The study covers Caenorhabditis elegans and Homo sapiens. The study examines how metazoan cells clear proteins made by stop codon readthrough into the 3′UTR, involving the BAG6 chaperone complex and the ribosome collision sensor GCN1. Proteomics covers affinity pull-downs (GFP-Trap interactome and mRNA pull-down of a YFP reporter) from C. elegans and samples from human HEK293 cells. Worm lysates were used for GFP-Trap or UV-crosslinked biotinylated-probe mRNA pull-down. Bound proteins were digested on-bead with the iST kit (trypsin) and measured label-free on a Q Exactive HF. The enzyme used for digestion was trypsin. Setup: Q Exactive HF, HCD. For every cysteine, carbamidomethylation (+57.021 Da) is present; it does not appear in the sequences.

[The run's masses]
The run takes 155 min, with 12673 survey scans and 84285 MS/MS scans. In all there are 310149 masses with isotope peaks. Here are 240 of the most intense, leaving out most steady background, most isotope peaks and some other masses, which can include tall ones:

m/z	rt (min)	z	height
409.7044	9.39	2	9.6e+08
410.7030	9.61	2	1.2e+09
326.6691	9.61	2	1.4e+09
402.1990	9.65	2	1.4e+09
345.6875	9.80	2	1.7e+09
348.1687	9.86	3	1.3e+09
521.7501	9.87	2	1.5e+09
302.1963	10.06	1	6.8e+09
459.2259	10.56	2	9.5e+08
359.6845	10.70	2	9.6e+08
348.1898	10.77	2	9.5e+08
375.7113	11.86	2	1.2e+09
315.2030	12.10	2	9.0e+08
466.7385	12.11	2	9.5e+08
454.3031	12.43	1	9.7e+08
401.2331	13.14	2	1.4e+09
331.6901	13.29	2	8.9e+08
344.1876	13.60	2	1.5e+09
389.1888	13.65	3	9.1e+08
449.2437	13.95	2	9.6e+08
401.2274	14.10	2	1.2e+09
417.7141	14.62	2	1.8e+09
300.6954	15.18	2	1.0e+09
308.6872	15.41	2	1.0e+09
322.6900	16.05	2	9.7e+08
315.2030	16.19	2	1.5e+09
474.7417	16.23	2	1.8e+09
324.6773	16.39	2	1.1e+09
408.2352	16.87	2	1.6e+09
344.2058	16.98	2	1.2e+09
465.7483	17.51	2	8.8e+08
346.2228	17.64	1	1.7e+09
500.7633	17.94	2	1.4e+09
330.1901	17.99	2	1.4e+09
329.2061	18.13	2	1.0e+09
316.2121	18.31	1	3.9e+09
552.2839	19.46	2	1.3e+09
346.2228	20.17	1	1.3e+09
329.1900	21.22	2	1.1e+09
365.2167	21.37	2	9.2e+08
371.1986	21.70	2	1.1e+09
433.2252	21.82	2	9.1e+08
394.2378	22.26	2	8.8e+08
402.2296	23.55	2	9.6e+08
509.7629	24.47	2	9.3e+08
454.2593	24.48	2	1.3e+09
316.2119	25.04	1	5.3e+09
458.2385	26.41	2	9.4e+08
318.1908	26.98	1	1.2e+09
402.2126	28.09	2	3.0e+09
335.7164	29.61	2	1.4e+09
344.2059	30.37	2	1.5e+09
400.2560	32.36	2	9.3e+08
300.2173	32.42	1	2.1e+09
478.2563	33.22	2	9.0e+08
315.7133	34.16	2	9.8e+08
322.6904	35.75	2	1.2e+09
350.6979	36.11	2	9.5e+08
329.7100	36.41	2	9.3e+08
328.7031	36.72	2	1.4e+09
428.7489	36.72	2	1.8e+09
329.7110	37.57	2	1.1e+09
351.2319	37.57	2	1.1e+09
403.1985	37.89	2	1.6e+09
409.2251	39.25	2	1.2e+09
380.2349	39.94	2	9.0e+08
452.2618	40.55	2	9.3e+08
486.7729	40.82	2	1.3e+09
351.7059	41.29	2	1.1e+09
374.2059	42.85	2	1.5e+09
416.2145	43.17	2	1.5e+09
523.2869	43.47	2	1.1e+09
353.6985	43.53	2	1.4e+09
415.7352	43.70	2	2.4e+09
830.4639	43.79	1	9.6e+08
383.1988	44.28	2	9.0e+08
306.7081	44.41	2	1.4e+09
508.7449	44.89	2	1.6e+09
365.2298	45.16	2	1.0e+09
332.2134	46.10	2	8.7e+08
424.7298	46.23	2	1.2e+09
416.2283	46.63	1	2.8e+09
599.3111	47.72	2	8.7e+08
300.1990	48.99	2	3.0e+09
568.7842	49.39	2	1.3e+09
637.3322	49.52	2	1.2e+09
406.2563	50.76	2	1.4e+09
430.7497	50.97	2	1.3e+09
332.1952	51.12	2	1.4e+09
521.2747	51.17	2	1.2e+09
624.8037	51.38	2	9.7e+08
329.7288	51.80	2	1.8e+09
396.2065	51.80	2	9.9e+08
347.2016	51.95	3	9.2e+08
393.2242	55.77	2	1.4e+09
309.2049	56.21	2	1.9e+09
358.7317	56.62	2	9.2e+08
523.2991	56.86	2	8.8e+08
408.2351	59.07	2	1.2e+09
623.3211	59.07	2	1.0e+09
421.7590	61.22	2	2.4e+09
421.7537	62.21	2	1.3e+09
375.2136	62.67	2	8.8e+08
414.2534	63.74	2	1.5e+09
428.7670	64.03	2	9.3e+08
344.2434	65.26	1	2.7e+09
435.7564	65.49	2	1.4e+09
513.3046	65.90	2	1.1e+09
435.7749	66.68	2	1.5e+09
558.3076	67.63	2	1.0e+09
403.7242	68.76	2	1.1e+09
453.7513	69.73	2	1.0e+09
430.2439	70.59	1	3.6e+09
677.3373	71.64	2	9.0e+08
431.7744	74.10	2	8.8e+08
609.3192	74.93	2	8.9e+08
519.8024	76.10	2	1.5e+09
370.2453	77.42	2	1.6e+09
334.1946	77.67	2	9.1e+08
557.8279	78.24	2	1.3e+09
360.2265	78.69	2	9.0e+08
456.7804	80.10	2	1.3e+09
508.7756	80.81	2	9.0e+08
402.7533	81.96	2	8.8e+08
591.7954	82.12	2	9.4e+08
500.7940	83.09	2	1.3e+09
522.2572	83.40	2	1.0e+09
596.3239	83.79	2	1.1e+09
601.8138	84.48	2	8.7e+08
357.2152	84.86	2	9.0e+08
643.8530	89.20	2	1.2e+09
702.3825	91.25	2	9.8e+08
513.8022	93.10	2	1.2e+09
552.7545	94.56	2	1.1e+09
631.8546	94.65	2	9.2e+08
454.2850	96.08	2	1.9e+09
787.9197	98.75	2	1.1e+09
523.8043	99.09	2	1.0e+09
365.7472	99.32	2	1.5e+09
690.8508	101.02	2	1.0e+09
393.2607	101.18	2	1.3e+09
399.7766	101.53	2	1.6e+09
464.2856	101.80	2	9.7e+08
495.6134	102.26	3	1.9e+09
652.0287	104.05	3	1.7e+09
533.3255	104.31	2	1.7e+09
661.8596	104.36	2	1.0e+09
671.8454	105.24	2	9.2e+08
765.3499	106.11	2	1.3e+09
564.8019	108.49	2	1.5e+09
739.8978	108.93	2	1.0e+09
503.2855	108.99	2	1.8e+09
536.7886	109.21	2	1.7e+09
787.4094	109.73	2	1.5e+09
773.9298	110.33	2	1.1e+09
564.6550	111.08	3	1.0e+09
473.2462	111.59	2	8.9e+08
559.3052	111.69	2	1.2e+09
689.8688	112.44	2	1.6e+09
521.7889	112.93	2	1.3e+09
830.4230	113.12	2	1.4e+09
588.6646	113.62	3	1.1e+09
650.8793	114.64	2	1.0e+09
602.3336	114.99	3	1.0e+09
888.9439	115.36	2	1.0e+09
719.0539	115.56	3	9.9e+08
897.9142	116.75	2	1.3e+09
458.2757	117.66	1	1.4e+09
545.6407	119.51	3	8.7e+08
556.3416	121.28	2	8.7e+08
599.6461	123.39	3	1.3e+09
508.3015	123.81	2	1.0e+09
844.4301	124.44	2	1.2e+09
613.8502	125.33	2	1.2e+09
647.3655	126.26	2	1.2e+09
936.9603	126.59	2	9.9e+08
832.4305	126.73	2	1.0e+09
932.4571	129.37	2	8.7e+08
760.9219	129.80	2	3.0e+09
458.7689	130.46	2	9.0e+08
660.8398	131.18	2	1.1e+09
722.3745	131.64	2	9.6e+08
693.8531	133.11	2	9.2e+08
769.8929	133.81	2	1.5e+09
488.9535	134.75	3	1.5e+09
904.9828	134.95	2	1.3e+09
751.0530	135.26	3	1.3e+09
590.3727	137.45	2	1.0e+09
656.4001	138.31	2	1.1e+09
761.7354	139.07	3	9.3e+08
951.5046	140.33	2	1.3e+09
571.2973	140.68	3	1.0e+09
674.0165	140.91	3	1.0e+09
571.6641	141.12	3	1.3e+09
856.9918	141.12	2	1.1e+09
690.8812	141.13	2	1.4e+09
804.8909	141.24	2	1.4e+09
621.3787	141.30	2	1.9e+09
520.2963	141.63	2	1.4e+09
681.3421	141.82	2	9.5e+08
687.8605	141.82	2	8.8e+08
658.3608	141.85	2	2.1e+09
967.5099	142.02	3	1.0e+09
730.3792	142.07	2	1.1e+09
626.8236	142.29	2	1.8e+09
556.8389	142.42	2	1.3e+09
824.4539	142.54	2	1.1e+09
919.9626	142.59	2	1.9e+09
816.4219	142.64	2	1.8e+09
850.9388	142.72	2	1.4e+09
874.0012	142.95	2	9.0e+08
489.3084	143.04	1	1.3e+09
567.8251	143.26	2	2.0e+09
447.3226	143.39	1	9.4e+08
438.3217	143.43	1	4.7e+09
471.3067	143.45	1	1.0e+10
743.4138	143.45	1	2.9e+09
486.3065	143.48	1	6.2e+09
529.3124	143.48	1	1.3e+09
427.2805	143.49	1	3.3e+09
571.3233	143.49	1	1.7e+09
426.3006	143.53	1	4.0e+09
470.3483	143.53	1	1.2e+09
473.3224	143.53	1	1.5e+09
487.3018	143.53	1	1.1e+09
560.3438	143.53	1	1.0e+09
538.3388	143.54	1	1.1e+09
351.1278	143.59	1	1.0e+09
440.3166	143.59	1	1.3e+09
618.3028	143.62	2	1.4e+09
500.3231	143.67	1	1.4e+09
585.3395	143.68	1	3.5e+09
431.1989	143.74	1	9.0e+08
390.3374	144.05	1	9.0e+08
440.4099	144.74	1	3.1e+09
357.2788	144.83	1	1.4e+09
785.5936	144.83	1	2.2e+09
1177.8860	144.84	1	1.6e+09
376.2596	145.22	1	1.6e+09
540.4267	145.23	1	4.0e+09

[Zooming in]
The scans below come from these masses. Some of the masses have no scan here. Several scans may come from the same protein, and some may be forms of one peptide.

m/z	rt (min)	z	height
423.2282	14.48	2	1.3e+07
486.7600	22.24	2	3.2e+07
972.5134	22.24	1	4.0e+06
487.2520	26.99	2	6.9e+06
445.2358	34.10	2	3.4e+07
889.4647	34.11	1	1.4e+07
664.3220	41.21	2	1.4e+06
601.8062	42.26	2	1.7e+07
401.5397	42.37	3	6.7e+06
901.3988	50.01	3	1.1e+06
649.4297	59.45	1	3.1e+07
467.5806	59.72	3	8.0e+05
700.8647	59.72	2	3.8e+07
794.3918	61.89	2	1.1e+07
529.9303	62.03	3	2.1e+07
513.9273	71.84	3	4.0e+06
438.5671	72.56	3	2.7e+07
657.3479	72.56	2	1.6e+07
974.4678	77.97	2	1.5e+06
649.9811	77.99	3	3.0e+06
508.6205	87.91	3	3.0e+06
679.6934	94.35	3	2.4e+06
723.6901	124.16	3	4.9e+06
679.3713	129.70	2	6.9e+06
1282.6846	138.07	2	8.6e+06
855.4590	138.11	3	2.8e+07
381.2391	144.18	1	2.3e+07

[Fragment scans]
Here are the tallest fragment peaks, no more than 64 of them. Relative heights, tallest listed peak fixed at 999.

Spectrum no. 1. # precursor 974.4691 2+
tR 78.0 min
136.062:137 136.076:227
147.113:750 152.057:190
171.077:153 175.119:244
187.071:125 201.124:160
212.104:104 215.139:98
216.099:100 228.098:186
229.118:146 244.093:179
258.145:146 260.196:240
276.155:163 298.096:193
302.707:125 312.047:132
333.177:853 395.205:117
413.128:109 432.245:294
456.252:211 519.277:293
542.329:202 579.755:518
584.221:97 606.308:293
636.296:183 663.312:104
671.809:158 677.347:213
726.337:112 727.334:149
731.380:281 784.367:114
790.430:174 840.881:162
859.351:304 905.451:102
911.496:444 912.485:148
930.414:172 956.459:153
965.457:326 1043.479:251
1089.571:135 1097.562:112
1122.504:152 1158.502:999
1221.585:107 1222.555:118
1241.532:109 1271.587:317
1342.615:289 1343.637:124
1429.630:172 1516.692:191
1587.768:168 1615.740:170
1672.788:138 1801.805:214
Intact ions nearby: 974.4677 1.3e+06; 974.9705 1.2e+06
Annotation: 147.113 is y1 +K; 276.155 is y2 +E; 333.177 is y3 +G; 432.245 is y4 +V; 519.277 is y5 +S; 606.308 is y6 +S; 677.347 is y7 +A; 790.430 is y8 +I; 905.451 is y9 +D; 1089.571 is y11 +AI; 731.380 is y14++ +RTD; 244.093 is b2 +NE; 859.351 is b7; 1043.479 is b9 +AI; 1158.502 is b10 +D; 579.755 is b10++; 1271.587 is b11 +I; 636.296 is b11++; 1342.615 is b12 +A; 671.809 is b12++; 1516.692 is b14 +SS; 1615.740 is b15 +V; 1672.788 is b16 +G; 1801.805 is b17 +E; 258.145 is y2-H2O; 216.099 is a2; 1587.768 is a15; 965.457 is p-H2O++; 187.071 is internal DA; 201.124 is internal ID-CO; 229.118 is internal ID
Likeliest peptide: NEQDRTDAIDIASSVGEK (99%)

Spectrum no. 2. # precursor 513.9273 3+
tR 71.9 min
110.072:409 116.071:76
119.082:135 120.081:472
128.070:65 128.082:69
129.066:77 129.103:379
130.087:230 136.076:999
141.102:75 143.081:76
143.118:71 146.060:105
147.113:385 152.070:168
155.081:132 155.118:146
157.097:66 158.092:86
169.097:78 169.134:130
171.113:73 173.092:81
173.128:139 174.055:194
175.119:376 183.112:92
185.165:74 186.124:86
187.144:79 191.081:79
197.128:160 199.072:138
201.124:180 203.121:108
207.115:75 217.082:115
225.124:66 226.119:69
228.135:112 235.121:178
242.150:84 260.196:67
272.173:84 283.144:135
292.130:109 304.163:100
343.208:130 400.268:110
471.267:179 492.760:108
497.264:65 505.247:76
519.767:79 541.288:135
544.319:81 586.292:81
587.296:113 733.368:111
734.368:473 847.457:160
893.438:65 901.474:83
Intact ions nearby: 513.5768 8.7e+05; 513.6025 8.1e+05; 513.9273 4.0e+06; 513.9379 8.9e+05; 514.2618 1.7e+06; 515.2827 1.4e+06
Annotation: 175.119 is y1 +R; 304.163 is y2 +E; 734.368 is y6; 847.457 is y7 +L; 492.760 is y8++ +H; 541.288 is y9++ +P; 201.124 is b2 +IS; 893.438 is b8; 158.092 is y1-NH3; 183.112 is b2-H2O; 173.128 is a2; 110.072 is imm H
Likeliest peptide: ISEEPHLSLTEER (99%)

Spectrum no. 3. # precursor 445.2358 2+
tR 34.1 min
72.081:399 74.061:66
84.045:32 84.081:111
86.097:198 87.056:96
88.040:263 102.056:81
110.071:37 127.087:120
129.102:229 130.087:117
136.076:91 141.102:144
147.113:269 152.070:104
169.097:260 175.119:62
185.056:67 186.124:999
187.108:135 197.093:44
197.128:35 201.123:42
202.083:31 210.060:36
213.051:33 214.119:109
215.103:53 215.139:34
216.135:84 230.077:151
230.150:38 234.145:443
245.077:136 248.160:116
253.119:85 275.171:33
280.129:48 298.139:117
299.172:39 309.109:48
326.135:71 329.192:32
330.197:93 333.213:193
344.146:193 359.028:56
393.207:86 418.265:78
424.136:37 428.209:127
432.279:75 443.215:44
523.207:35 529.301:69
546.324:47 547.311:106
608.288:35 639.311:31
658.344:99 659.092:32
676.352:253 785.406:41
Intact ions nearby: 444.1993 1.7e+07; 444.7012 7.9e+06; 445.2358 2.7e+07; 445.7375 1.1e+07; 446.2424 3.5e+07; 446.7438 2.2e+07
Annotation: 147.113 is y1 +K; 234.145 is y2 +S; 333.213 is y3 +V; 432.279 is y4 +V; 547.311 is y5 +D; 676.352 is y6 +E; 214.119 is b2 +NV; 129.102 is y1-H2O; 130.087 is y1-NH3; 216.135 is y2-H2O; 529.301 is y5-H2O; 658.344 is y6-H2O; 197.093 is b2-NH3; 326.135 is b3-NH3; 87.056 is a1; 186.124 is a2; 169.097 is internal VS-H2O; 187.108 is internal VS; 215.103 is internal DV; 245.077 is internal ED; 344.146 is internal VED; 443.215 is internal VEDV; 72.081 is imm V; 84.045 is imm E-H2O; 84.081 is imm K-NH3; 88.040 is imm D; 102.056 is imm E
Likeliest peptide: NVEDVVSK (99%)

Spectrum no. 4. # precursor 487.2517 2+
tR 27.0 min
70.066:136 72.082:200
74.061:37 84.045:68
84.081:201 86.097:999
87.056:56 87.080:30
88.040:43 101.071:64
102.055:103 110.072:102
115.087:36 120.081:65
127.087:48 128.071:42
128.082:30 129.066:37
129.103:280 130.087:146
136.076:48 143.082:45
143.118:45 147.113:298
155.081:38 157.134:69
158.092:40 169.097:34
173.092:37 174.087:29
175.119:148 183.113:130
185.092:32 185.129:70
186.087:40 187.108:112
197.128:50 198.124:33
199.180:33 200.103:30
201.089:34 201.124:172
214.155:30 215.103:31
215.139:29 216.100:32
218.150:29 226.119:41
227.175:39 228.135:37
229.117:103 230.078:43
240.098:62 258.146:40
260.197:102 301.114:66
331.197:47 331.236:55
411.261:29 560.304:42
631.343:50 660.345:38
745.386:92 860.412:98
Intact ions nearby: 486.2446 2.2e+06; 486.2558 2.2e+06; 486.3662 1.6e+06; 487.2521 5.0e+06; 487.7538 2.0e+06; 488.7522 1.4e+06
Annotation: 147.113 is y1 +K; 260.197 is y2 +I; 331.236 is y3 +A; 560.304 is y5 +ND; 631.343 is y6 +A; 745.386 is y7 +N; 860.412 is y8 +N(deam); 229.117 is b2 +LN(deam); 129.103 is y1-H2O; 130.087 is y1-NH3; 201.124 is a2; 301.114 is internal N(deam)NA; 84.081 is imm K-NH3; 86.097 is imm L/I; 87.056 is imm N; 88.040 is imm D
Likeliest peptide: LN(deam)NANDAIK (99%)

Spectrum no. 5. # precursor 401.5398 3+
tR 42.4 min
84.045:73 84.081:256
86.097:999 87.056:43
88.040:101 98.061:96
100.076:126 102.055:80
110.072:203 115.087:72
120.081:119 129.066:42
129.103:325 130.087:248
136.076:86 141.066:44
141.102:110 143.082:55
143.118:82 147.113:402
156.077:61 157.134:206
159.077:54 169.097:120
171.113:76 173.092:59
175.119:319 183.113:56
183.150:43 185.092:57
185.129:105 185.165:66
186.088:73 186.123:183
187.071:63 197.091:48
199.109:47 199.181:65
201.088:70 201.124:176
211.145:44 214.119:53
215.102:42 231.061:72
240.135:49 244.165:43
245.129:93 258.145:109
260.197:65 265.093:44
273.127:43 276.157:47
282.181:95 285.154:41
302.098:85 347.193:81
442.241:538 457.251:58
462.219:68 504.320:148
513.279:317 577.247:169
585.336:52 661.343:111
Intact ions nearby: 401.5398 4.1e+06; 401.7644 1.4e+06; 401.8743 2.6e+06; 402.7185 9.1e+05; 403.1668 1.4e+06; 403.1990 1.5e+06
Annotation: 147.113 is y1 +K; 276.157 is y2 +E; 347.193 is y3 +A; 462.219 is y4 +D; 577.247 is y5 +D; 442.241 is b4; 513.279 is b5 +A; 129.103 is y1-H2O; 130.087 is y1-NH3; 258.145 is y2-H2O; 302.098 is internal DDA; 84.045 is imm E-H2O; 84.081 is imm K-NH3; 86.097 is imm L/I; 88.040 is imm D; 102.055 is imm E
Likeliest peptide: RLGDALDDAEK (99%)

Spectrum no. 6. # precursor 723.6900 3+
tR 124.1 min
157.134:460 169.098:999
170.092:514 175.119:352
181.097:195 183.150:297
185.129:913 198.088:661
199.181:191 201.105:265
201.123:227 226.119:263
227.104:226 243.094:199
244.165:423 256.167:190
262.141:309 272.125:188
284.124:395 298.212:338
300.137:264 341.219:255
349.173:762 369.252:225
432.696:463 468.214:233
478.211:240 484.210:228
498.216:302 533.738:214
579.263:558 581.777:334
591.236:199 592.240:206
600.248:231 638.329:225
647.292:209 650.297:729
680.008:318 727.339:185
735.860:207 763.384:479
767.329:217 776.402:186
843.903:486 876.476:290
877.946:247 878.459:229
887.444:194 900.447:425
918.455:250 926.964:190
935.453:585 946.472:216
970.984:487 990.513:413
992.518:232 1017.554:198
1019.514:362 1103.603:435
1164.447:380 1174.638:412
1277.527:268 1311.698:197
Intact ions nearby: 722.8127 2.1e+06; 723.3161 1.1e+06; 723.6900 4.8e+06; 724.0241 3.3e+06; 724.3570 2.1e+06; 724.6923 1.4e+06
Annotation: 262.141 is y2 +DK; 349.173 is y3 +S; 478.211 is y4 +E; 579.263 is y5 +T; 650.297 is y6 +A; 763.384 is y7 +L; 876.476 is y8 +L; 990.513 is y9 +N; 1103.603 is y10 +L; 1174.638 is y11 +A; 1311.698 is y12 +H; 877.946 is y16++; 935.453 is y17++ +D; 970.984 is y18++ +A; 1019.514 is y19++ +P; 680.008 is y19+++; 300.137 is b3 +MPA; 498.216 is b9++; 533.738 is b10++ +A; 647.292 is b12++ +LN; 926.964 is y17-NH3++; 201.105 is a2; 284.124 is internal PAD; 298.212 is internal LLA; 341.219 is internal LNL
Likeliest peptide: MPADSLNEHALNLLATESDK (99%)

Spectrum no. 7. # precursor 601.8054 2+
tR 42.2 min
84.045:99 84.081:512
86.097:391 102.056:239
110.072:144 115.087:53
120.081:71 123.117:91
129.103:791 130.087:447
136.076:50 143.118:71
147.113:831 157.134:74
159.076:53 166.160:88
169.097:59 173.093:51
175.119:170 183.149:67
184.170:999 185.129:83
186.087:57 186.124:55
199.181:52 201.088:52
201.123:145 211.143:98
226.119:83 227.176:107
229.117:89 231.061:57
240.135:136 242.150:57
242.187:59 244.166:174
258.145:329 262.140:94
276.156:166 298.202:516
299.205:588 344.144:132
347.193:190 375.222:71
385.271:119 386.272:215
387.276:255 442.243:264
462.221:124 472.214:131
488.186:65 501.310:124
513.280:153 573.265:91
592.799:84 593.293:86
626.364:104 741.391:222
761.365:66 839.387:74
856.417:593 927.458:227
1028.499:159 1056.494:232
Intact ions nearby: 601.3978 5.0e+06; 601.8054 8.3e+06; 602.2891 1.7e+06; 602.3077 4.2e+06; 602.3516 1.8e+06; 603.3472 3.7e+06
The same neutral mass as scan 5, at another charge and at about the same time. Recurring here: that scan's b4, b5, y1, y2, y3 and y4.
Annotation: 147.113 is y1 +K; 276.156 is y2 +E; 347.193 is y3 +A; 462.221 is y4 +D; 761.365 is y7 +ALD; 442.243 is b4; 513.280 is b5 +A; 626.364 is b6 +L; 741.391 is b7 +D; 856.417 is b8 +D; 927.458 is b9 +A; 1056.494 is b10 +E; 129.103 is y1-H2O; 130.087 is y1-NH3; 258.145 is y2-H2O; 1028.499 is y10-H2O; 839.387 is b8-NH3; 592.799 is p-H2O++; 593.293 is p-NH3++; 344.144 is internal LDD; 84.045 is imm E-H2O; 84.081 is imm K-NH3; 86.097 is imm L/I; 102.056 is imm E
Likeliest peptide: RLGDALDDAEK (99%)

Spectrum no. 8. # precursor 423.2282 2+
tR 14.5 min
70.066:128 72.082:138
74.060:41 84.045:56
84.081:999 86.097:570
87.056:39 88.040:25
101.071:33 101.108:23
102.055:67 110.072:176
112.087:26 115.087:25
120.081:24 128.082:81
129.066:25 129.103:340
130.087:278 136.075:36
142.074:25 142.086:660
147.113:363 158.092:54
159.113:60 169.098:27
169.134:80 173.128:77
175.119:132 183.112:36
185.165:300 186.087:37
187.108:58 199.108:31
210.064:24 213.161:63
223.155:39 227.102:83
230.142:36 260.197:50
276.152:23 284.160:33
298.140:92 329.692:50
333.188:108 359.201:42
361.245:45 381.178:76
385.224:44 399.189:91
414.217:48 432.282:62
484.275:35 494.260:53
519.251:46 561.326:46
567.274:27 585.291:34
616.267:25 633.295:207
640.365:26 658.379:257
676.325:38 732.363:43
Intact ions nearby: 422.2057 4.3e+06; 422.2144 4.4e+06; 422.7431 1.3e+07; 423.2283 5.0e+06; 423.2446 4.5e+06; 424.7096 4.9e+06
Annotation: 175.119 is y1 +R; 333.188 is y3 +AS; 519.251 is y5 +AD; 633.295 is y6 +N; 732.363 is y7 +V; 213.161 is b2 +IV; 158.092 is y1-NH3; 616.267 is y6-NH3; 567.274 is b6-NH3; 185.165 is a2; 72.082 is imm V; 86.097 is imm L/I; 87.056 is imm N; 88.040 is imm D; 112.087 is imm R-NH3
Likeliest peptide: IVNADASR (95%)

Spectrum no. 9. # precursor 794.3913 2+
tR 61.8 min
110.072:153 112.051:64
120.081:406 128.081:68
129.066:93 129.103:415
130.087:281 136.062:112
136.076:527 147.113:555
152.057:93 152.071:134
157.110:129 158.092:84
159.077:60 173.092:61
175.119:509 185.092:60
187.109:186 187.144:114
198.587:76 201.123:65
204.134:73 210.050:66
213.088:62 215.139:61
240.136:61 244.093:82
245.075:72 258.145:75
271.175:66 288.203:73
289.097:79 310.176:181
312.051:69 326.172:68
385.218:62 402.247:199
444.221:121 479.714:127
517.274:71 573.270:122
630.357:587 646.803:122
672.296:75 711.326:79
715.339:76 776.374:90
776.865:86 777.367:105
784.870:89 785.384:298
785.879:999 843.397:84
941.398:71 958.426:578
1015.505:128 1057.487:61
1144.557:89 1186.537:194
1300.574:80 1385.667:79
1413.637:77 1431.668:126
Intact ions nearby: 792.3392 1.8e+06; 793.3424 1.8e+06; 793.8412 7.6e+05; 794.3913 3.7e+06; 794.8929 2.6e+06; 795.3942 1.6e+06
Annotation: 175.119 is y1 +R; 288.203 is y2 +L; 402.247 is y3 +N; 630.357 is y5 +VE; 1015.505 is y9; 1144.557 is y10 +E; 1431.668 is y13 +SAE; 444.221 is b4; 573.270 is b5 +E; 715.339 is b7 +AA; 843.397 is b8 +Q; 958.426 is b9 +D; 479.714 is b9++; 1057.487 is b10 +V; 1186.537 is b11 +E; 1300.574 is b12 +N; 157.110 is y1-H2O; 158.092 is y1-NH3; 271.175 is y2-NH3; 385.218 is y3-NH3; 941.398 is b9-NH3; 785.384 is p-H2O++; 785.879 is p-NH3++; 159.077 is internal SA; 244.093 is internal QD
Likeliest peptide: RSAEEAAQDVENLR (99%)

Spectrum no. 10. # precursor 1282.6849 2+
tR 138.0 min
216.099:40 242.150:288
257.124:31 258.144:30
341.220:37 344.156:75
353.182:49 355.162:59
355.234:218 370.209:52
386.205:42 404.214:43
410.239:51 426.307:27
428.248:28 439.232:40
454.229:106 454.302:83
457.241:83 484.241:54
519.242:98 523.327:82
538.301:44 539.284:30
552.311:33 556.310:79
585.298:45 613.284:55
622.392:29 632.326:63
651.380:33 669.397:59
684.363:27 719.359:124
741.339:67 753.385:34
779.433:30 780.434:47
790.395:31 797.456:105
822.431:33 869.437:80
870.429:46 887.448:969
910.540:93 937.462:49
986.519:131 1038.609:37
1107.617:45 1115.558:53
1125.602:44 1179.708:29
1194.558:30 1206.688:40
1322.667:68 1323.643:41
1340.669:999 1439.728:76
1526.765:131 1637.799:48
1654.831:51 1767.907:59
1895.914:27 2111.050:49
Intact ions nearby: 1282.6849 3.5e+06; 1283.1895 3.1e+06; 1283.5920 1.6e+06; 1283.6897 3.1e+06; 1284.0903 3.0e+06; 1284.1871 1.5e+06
Annotation: 404.214 is y3 +EQK; 519.242 is y4 +D; 632.326 is y5 +L; 719.359 is y6 +S; 790.395 is y7 +A; 887.448 is y8 +P; 986.519 is y9 +V; 1115.558 is y10 +E; 1340.669 is y12 +PQ; 1439.728 is y13 +V; 1526.765 is y14 +S; 1654.831 is y15 +Q; 1767.907 is y16 +L; 2111.050 is y19 +SQQ; 242.150 is b2 +LQ; 355.234 is b3 +L; 454.302 is b4 +V; 669.397 is b6 +SQ; 797.456 is b7 +Q; 910.540 is b8 +L; 258.144 is y2-NH3; 386.205 is y3-H2O; 869.437 is y8-H2O; 870.429 is y8-NH3; 1322.667 is y12-H2O; 1323.643 is y12-NH3; 1637.799 is y15-NH3; 523.327 is b5-H2O; 651.380 is b6-H2O; 779.433 is b7-H2O; 780.434 is b7-NH3; 1107.617 is b10-H2O; 1206.688 is b11-H2O; 426.307 is a4; 216.099 is internal SQ; 257.124 is internal QQ; 341.220 is internal QLV; 344.156 is internal SQQ; 355.162 is internal PQE; 370.209 is internal QQL; 428.248 is internal QLVS; 454.229 is internal VPQE; 457.241 is internal SQQL; 484.241 is internal PASLD; 613.284 is internal PASLDE
Likeliest peptide: LQLVSQQLQSVPQEVPASLDEQK (99%)

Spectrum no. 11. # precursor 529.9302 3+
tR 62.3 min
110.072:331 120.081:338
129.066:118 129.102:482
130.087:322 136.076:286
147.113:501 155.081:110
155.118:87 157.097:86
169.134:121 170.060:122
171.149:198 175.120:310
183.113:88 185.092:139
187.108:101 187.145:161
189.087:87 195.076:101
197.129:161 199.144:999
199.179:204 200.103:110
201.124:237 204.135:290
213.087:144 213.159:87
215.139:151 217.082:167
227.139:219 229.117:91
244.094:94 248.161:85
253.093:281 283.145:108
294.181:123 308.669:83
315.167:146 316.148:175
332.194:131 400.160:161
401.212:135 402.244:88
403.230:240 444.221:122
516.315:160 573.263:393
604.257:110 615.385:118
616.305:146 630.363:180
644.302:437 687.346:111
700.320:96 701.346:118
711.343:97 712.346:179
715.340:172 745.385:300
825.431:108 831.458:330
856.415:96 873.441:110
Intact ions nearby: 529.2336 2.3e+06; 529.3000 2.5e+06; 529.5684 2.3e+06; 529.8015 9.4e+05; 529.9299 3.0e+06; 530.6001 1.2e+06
The same neutral mass as scan 9, in a different charge state and at about the same time. The peaks in common include scan 9's b4, b5, b7, y1, y3 and y5.
Annotation: 175.120 is y1 +R; 402.244 is y3 +NL; 630.363 is y5 +VE; 745.385 is y6 +D; 873.441 is y7 +Q; 444.221 is b4; 573.263 is b5 +E; 644.302 is b6 +A; 715.340 is b7 +A; 856.415 is y7-NH3; 616.305 is a6; 687.346 is a7
Likeliest peptide: RSAEEAAQDVENLR (99%)

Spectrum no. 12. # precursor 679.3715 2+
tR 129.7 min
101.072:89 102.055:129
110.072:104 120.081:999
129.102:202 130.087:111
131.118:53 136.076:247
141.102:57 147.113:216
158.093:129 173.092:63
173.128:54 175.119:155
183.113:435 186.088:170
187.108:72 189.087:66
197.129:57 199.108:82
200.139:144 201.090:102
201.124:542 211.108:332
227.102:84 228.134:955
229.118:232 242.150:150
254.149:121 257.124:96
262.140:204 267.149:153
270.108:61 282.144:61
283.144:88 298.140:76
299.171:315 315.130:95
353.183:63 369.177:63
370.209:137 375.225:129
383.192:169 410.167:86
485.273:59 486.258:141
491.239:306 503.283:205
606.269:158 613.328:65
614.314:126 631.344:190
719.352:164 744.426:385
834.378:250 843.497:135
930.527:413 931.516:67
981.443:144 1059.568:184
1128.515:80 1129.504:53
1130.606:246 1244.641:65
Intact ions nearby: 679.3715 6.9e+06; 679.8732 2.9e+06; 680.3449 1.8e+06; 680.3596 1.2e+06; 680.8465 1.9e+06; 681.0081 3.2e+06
Annotation: 147.113 is y1 +K; 262.140 is y2 +D; 375.225 is y3 +L; 503.283 is y4 +Q; 631.344 is y5 +Q; 744.426 is y6 +L; 843.497 is y7 +V; 930.527 is y8 +S; 1059.568 is y9 +E; 1130.606 is y10 +A; 1244.641 is y11 +N; 228.134 is b2 +LN; 299.171 is b3 +A; 614.314 is b6 +ESV; 129.102 is y1-H2O; 130.087 is y1-NH3; 485.273 is y4-H2O; 486.258 is y4-NH3; 613.328 is y5-H2O; 211.108 is b2-NH3; 282.144 is b3-NH3; 200.139 is a2; 158.093 is internal NA-CO; 186.088 is internal NA; 187.108 is internal SV; 201.124 is internal LD-CO; 229.118 is internal LD; 242.150 is internal LQ; 257.124 is internal QQ; 315.130 is internal NAE; 370.209 is internal LQQ; 101.072 is imm Q; 102.055 is imm E
Likeliest peptide: LNAESVLQQLDK (99%)

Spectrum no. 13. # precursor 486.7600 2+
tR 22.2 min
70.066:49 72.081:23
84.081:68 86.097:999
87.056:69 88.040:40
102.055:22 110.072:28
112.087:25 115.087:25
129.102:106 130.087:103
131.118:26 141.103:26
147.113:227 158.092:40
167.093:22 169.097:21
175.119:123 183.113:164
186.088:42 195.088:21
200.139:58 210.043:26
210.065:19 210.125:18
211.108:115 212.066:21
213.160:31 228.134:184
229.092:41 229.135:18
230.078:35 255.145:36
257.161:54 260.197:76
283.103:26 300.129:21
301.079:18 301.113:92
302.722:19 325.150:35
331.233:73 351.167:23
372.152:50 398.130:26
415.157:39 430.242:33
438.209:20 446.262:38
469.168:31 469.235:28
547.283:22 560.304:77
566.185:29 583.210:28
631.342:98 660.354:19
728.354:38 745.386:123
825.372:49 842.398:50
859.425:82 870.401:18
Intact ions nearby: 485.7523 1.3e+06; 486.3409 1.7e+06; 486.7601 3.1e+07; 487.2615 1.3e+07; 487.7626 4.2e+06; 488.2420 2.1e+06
Against scan 4, this peptide measures about 0.98 Da lighter. Recurring here: scan 4's y1, y2, y3, y5, y6 and y7. Shifted by that mass: scan 4's b2 to 228.134, y8 to 859.425.
Annotation: 147.113 is y1 +K; 260.197 is y2 +I; 331.233 is y3 +A; 446.262 is y4 +D; 560.304 is y5 +N; 631.342 is y6 +A; 745.386 is y7 +N; 859.425 is y8 +N; 228.134 is b2 +LN; 129.102 is y1-H2O; 130.087 is y1-NH3; 728.354 is y7-NH3; 842.398 is y8-NH3; 210.125 is b2-H2O; 211.108 is b2-NH3; 325.150 is b3-NH3; 200.139 is a2; 158.092 is internal NA-CO; 186.088 is internal NA; 229.092 is internal NN; 230.078 is internal ND; 300.129 is internal NNA; 301.113 is internal AND; 372.152 is internal ANDA; 415.157 is internal NAND; 84.081 is imm K-NH3; 86.097 is imm L/I; 87.056 is imm N; 88.040 is imm D
Likeliest peptide: LNNANDAIK (99%)

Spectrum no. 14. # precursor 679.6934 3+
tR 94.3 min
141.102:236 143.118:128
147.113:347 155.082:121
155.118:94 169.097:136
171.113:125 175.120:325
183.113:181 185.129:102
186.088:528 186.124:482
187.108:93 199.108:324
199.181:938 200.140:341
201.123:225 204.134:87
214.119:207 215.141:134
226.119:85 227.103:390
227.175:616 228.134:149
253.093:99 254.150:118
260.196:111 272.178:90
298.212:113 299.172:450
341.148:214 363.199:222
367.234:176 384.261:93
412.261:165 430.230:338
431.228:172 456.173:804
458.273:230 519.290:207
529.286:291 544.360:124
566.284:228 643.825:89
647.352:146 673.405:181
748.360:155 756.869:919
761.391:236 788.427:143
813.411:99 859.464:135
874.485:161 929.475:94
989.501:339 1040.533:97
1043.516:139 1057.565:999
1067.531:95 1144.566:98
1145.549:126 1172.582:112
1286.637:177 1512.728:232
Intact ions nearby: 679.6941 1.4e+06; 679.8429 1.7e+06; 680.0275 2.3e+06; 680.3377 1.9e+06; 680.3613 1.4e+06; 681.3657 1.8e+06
Annotation: 147.113 is y1 +K; 544.360 is y4 +LRQ; 673.405 is y5 +E; 788.427 is y6 +D; 859.464 is y7 +A; 1057.565 is y9 +PT; 529.286 is y9++; 1172.582 is y10 +D; 1286.637 is y11 +N; 643.825 is y11++; 1512.728 is y13 +PE; 756.869 is y13++; 813.411 is y14++ +L; 227.175 is b2 +LL; 298.212 is b3 +A; 412.261 is b4 +N; 1040.533 is y9-NH3; 748.360 is y13-NH3++; 199.181 is a2; 384.261 is a4; 171.113 is internal PT-CO; 185.129 is internal LA; 186.088 is internal AN; 199.108 is internal PT; 200.140 is internal NL-CO; 227.103 is internal PE; 228.134 is internal NL; 299.172 is internal LAN; 341.148 is internal PEN; 456.173 is internal PEND
Likeliest peptide: LLANLPENDPTADELRQK (99%)

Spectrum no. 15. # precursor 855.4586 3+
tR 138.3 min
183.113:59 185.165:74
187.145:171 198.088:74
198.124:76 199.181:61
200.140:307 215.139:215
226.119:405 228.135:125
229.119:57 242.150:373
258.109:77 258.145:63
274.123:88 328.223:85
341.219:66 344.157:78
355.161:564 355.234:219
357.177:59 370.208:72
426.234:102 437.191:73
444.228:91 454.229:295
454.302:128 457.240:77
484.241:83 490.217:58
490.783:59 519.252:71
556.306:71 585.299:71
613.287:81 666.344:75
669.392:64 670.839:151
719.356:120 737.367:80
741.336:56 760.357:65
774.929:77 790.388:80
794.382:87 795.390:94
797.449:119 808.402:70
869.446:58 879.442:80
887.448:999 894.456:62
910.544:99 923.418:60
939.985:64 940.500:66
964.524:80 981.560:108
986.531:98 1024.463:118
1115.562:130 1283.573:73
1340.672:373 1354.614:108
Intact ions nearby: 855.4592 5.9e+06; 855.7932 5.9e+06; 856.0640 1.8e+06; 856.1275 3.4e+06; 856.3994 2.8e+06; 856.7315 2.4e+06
The same neutral mass as scan 10, at another charge and at about the same time. Shared peaks include scan 10's b6, b7, b8, y6, y7, y8, y10 and y12.
Annotation: 719.356 is y6; 790.388 is y7 +A; 887.448 is y8 +P; 444.228 is y8++; 1115.562 is y10 +EV; 1340.672 is y12 +PQ; 670.839 is y12++; 242.150 is b2 +LQ; 355.234 is b3 +L; 454.302 is b4 +V; 669.392 is b6 +SQ; 797.449 is b7 +Q; 910.544 is b8 +L; 258.145 is y2-NH3; 869.446 is y8-H2O; 939.985 is y17-NH3++; 341.219 is internal QLV; 344.157 is internal SQQ; 355.161 is internal PQE; 357.177 is internal QEV; 370.208 is internal QQL; 454.229 is internal VPQE; 457.240 is internal SQQL; 484.241 is internal PASLD; 613.287 is internal PASLDE
Likeliest peptide: LQLVSQQLQSVPQEVPASLDEQK (99%)

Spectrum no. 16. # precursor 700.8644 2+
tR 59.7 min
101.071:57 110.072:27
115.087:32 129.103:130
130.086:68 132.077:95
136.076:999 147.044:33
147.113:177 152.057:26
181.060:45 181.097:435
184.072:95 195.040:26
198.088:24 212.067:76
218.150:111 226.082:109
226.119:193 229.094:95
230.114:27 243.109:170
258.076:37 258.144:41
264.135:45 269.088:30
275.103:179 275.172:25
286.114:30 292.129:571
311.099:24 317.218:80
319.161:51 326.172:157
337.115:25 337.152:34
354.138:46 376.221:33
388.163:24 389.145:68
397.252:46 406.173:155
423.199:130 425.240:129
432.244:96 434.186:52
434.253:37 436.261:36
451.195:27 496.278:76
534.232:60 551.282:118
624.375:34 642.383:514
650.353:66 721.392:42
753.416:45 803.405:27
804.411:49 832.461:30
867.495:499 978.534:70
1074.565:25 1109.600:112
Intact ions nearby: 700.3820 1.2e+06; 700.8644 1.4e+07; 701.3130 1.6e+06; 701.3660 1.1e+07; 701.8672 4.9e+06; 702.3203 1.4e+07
Annotation: 147.113 is y1 +K; 218.150 is y2 +A; 317.218 is y3 +V; 432.244 is y4 +D; 642.383 is y6 +PL; 867.495 is y8 +PQ; 434.253 is y8++; 1109.600 is y10 +NQ; 292.129 is b2 +YQ; 406.173 is b3 +N; 534.232 is b4 +Q; 129.103 is y1-H2O; 130.086 is y1-NH3; 624.375 is y6-H2O; 753.416 is y7-NH3; 425.240 is y8-H2O++; 978.534 is y9-NH3; 275.103 is b2-NH3; 388.163 is b3-H2O; 389.145 is b3-NH3; 264.135 is a2; 226.119 is internal QP; 243.109 is internal QN; 326.172 is internal PLD; 496.278 is internal PLDVA; 551.282 is internal PQPLD; 650.353 is internal PQPLDV; 101.071 is imm Q; 136.076 is imm Y
Likeliest peptide: YQNQPQPLDVAK (99%)

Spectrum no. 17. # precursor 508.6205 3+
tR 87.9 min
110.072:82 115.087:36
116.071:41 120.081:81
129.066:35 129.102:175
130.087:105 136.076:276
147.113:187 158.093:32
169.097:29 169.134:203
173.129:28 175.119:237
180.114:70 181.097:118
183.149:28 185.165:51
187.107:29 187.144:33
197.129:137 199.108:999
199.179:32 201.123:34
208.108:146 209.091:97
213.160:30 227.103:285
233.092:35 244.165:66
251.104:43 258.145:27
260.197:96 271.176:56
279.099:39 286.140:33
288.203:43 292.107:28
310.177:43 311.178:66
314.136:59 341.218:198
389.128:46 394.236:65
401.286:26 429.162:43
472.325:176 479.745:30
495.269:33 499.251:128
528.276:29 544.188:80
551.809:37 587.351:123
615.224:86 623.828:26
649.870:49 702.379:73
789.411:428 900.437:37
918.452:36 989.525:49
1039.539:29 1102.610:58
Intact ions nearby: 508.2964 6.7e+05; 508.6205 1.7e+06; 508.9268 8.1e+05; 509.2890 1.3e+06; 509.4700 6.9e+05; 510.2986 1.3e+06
Annotation: 147.113 is y1 +K; 260.197 is y2 +L; 394.236 is y6++; 989.525 is y8 +SD; 495.269 is y8++; 1102.610 is y9 +L; 551.809 is y9++; 649.870 is y11++ +PV; 129.102 is y1-H2O; 130.087 is y1-NH3; 208.108 is b2-H2O; 209.091 is b2-NH3; 623.828 is b11-H2O++
Likeliest peptide: QPPVLSDERIELK (99%)

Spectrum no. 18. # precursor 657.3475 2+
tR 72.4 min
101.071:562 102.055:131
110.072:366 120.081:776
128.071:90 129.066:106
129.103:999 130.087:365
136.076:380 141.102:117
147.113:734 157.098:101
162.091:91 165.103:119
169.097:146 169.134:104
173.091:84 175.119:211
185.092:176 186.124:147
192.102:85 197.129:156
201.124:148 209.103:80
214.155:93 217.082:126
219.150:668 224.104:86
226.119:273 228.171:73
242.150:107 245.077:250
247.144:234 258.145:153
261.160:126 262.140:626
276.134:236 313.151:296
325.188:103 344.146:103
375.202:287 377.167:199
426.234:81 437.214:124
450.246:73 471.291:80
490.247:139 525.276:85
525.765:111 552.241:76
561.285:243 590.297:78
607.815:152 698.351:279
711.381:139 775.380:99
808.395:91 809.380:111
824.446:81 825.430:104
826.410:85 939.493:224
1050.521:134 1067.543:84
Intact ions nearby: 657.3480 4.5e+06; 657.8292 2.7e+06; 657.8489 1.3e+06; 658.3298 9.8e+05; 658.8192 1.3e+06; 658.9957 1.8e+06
Annotation: 147.113 is y1 +K; 262.140 is y2 +D; 377.167 is y3 +D; 490.247 is y4 +I; 561.285 is y5 +A; 698.351 is y6 +H; 826.410 is y7 +Q; 939.493 is y8 +L; 1067.543 is y9 +Q; 607.815 is y10++ +F; 247.144 is b2 +VF; 375.202 is b3 +Q; 824.446 is b7; 129.103 is y1-H2O; 130.087 is y1-NH3; 808.395 is y7-H2O; 809.380 is y7-NH3; 1050.521 is y9-NH3; 525.276 is y9-H2O++; 525.765 is y9-NH3++; 219.150 is a2; 209.103 is internal HA; 214.155 is internal QL-CO; 242.150 is internal QL; 276.134 is internal FQ; 344.146 is internal IDD; 437.214 is internal HAID; 450.246 is internal LQHA; 101.071 is imm Q; 110.072 is imm H; 120.081 is imm F
Likeliest peptide: VFQLQHAIDDK (99%)

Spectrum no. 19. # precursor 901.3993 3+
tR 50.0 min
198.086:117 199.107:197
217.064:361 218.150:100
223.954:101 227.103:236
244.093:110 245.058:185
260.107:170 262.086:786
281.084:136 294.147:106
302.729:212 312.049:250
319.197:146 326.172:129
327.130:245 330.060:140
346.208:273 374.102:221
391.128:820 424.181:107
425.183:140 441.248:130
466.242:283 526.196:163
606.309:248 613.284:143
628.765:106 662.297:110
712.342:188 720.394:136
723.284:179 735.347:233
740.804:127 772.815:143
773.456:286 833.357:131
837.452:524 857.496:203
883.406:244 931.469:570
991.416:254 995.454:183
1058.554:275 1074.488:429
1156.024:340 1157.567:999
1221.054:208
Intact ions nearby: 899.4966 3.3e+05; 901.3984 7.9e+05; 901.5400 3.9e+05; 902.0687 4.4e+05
Annotation: 218.150 is y2 +AK; 319.197 is y3 +T; 606.309 is y6 +GTE; 735.347 is y7 +E; 931.469 is y9 +PV; 466.242 is y9++; 1157.567 is y11 +PE; 995.454 is y19++; 1074.488 is y21++ +GT; 1156.024 is y22++ +Y; 262.086 is b2 +M(ox)N; 391.128 is b3 +E; 723.284 is b13++; 772.815 is b14++ +V; 198.086 is b2-CH4SO; 245.058 is b2-NH3; 327.130 is b3-CH4SO; 374.102 is b3-NH3; 199.107 is internal PE-CO; 227.103 is internal PE; 244.093 is internal NE; 326.172 is internal VPE; 613.284 is internal PVEGTE
Likeliest peptide: M(ox)NEYGTSGEHEHGVPEPVEGTETAK picked at isotope +1 (90%)

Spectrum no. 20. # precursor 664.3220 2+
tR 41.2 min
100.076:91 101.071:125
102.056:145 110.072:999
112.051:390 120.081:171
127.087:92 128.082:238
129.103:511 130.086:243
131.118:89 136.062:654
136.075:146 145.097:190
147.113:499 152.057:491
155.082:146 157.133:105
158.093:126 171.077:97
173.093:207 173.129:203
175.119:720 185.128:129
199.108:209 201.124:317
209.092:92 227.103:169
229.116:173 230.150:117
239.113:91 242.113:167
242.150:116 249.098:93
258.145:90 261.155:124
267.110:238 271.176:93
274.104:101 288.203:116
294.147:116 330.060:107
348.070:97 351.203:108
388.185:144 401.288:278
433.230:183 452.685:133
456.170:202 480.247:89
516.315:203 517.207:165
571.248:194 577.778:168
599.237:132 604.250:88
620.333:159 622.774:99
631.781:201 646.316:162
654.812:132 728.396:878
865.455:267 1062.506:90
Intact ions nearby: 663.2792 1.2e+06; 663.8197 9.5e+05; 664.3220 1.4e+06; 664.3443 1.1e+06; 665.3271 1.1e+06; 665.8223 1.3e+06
Annotation: 175.119 is y1 +R; 288.203 is y2 +L; 401.288 is y3 +I; 516.315 is y4 +D; 728.396 is y6 +PD; 865.455 is y7 +H; 433.230 is y7++; 577.778 is y10++ +SSD; 173.093 is b2 +AT; 158.093 is y1-NH3; 271.176 is y2-NH3; 155.082 is b2-H2O; 242.113 is b3-H2O; 145.097 is a2; 654.812 is p-H2O++; 110.072 is imm H
Likeliest peptide: ATSSDHPDDILR picked at isotope +1 (99%)

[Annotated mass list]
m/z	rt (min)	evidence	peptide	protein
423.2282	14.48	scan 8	IVNADASR	anc-1
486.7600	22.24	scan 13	LNNANDAIK	anc-1
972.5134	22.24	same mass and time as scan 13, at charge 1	LNNANDAIK	anc-1
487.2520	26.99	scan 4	LN(deam)NANDAIK	anc-1
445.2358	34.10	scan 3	NVEDVVSK	anc-1
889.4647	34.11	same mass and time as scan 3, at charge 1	NVEDVVSK	anc-1
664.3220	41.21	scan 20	ATSSDHPDDILR picked at isotope +1	anc-1
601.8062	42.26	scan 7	RLGDALDDAEK	anc-1
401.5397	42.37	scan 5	RLGDALDDAEK	anc-1
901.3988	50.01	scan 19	M(ox)NEYGTSGEHEHGVPEPVEGTETAK picked at isotope +1	C36B7.6
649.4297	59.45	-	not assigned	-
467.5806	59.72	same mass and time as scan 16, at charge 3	YQNQPQPLDVAK	anc-1
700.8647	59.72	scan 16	YQNQPQPLDVAK	anc-1
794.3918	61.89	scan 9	RSAEEAAQDVENLR	anc-1
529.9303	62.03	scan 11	RSAEEAAQDVENLR	anc-1
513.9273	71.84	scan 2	ISEEPHLSLTEER	anc-1
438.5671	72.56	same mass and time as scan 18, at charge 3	VFQLQHAIDDK	anc-1
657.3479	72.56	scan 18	VFQLQHAIDDK	anc-1
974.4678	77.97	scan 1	NEQDRTDAIDIASSVGEK	anc-1
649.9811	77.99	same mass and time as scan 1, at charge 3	NEQDRTDAIDIASSVGEK	anc-1
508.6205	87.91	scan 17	QPPVLSDERIELK	anc-1
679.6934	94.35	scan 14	LLANLPENDPTADELRQK	anc-1
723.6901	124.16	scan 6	MPADSLNEHALNLLATESDK	anc-1
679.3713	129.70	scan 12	LNAESVLQQLDK	anc-1
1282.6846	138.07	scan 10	LQLVSQQLQSVPQEVPASLDEQK	anc-1
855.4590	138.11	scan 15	LQLVSQQLQSVPQEVPASLDEQK	anc-1
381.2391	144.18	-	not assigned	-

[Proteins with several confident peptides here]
- Scans 1, 2, 3, 4, 5, 6, 7, 8, 9, 10, 11, 12, 13, 14, 15, 16, 17, 18 and 20: 15 peptides of Nuclear anchorage protein 1 (anc-1, Q9N4M4). These scans cover residues 1124-1135, 1789-1806, 1858-1870, 2824-2843, 2871-2895, 3097-3116, 3196-3215, 3344-3354, 3371-3393, 3409-3426, 3666-3679 and 3793-3800 of its 8545 residues.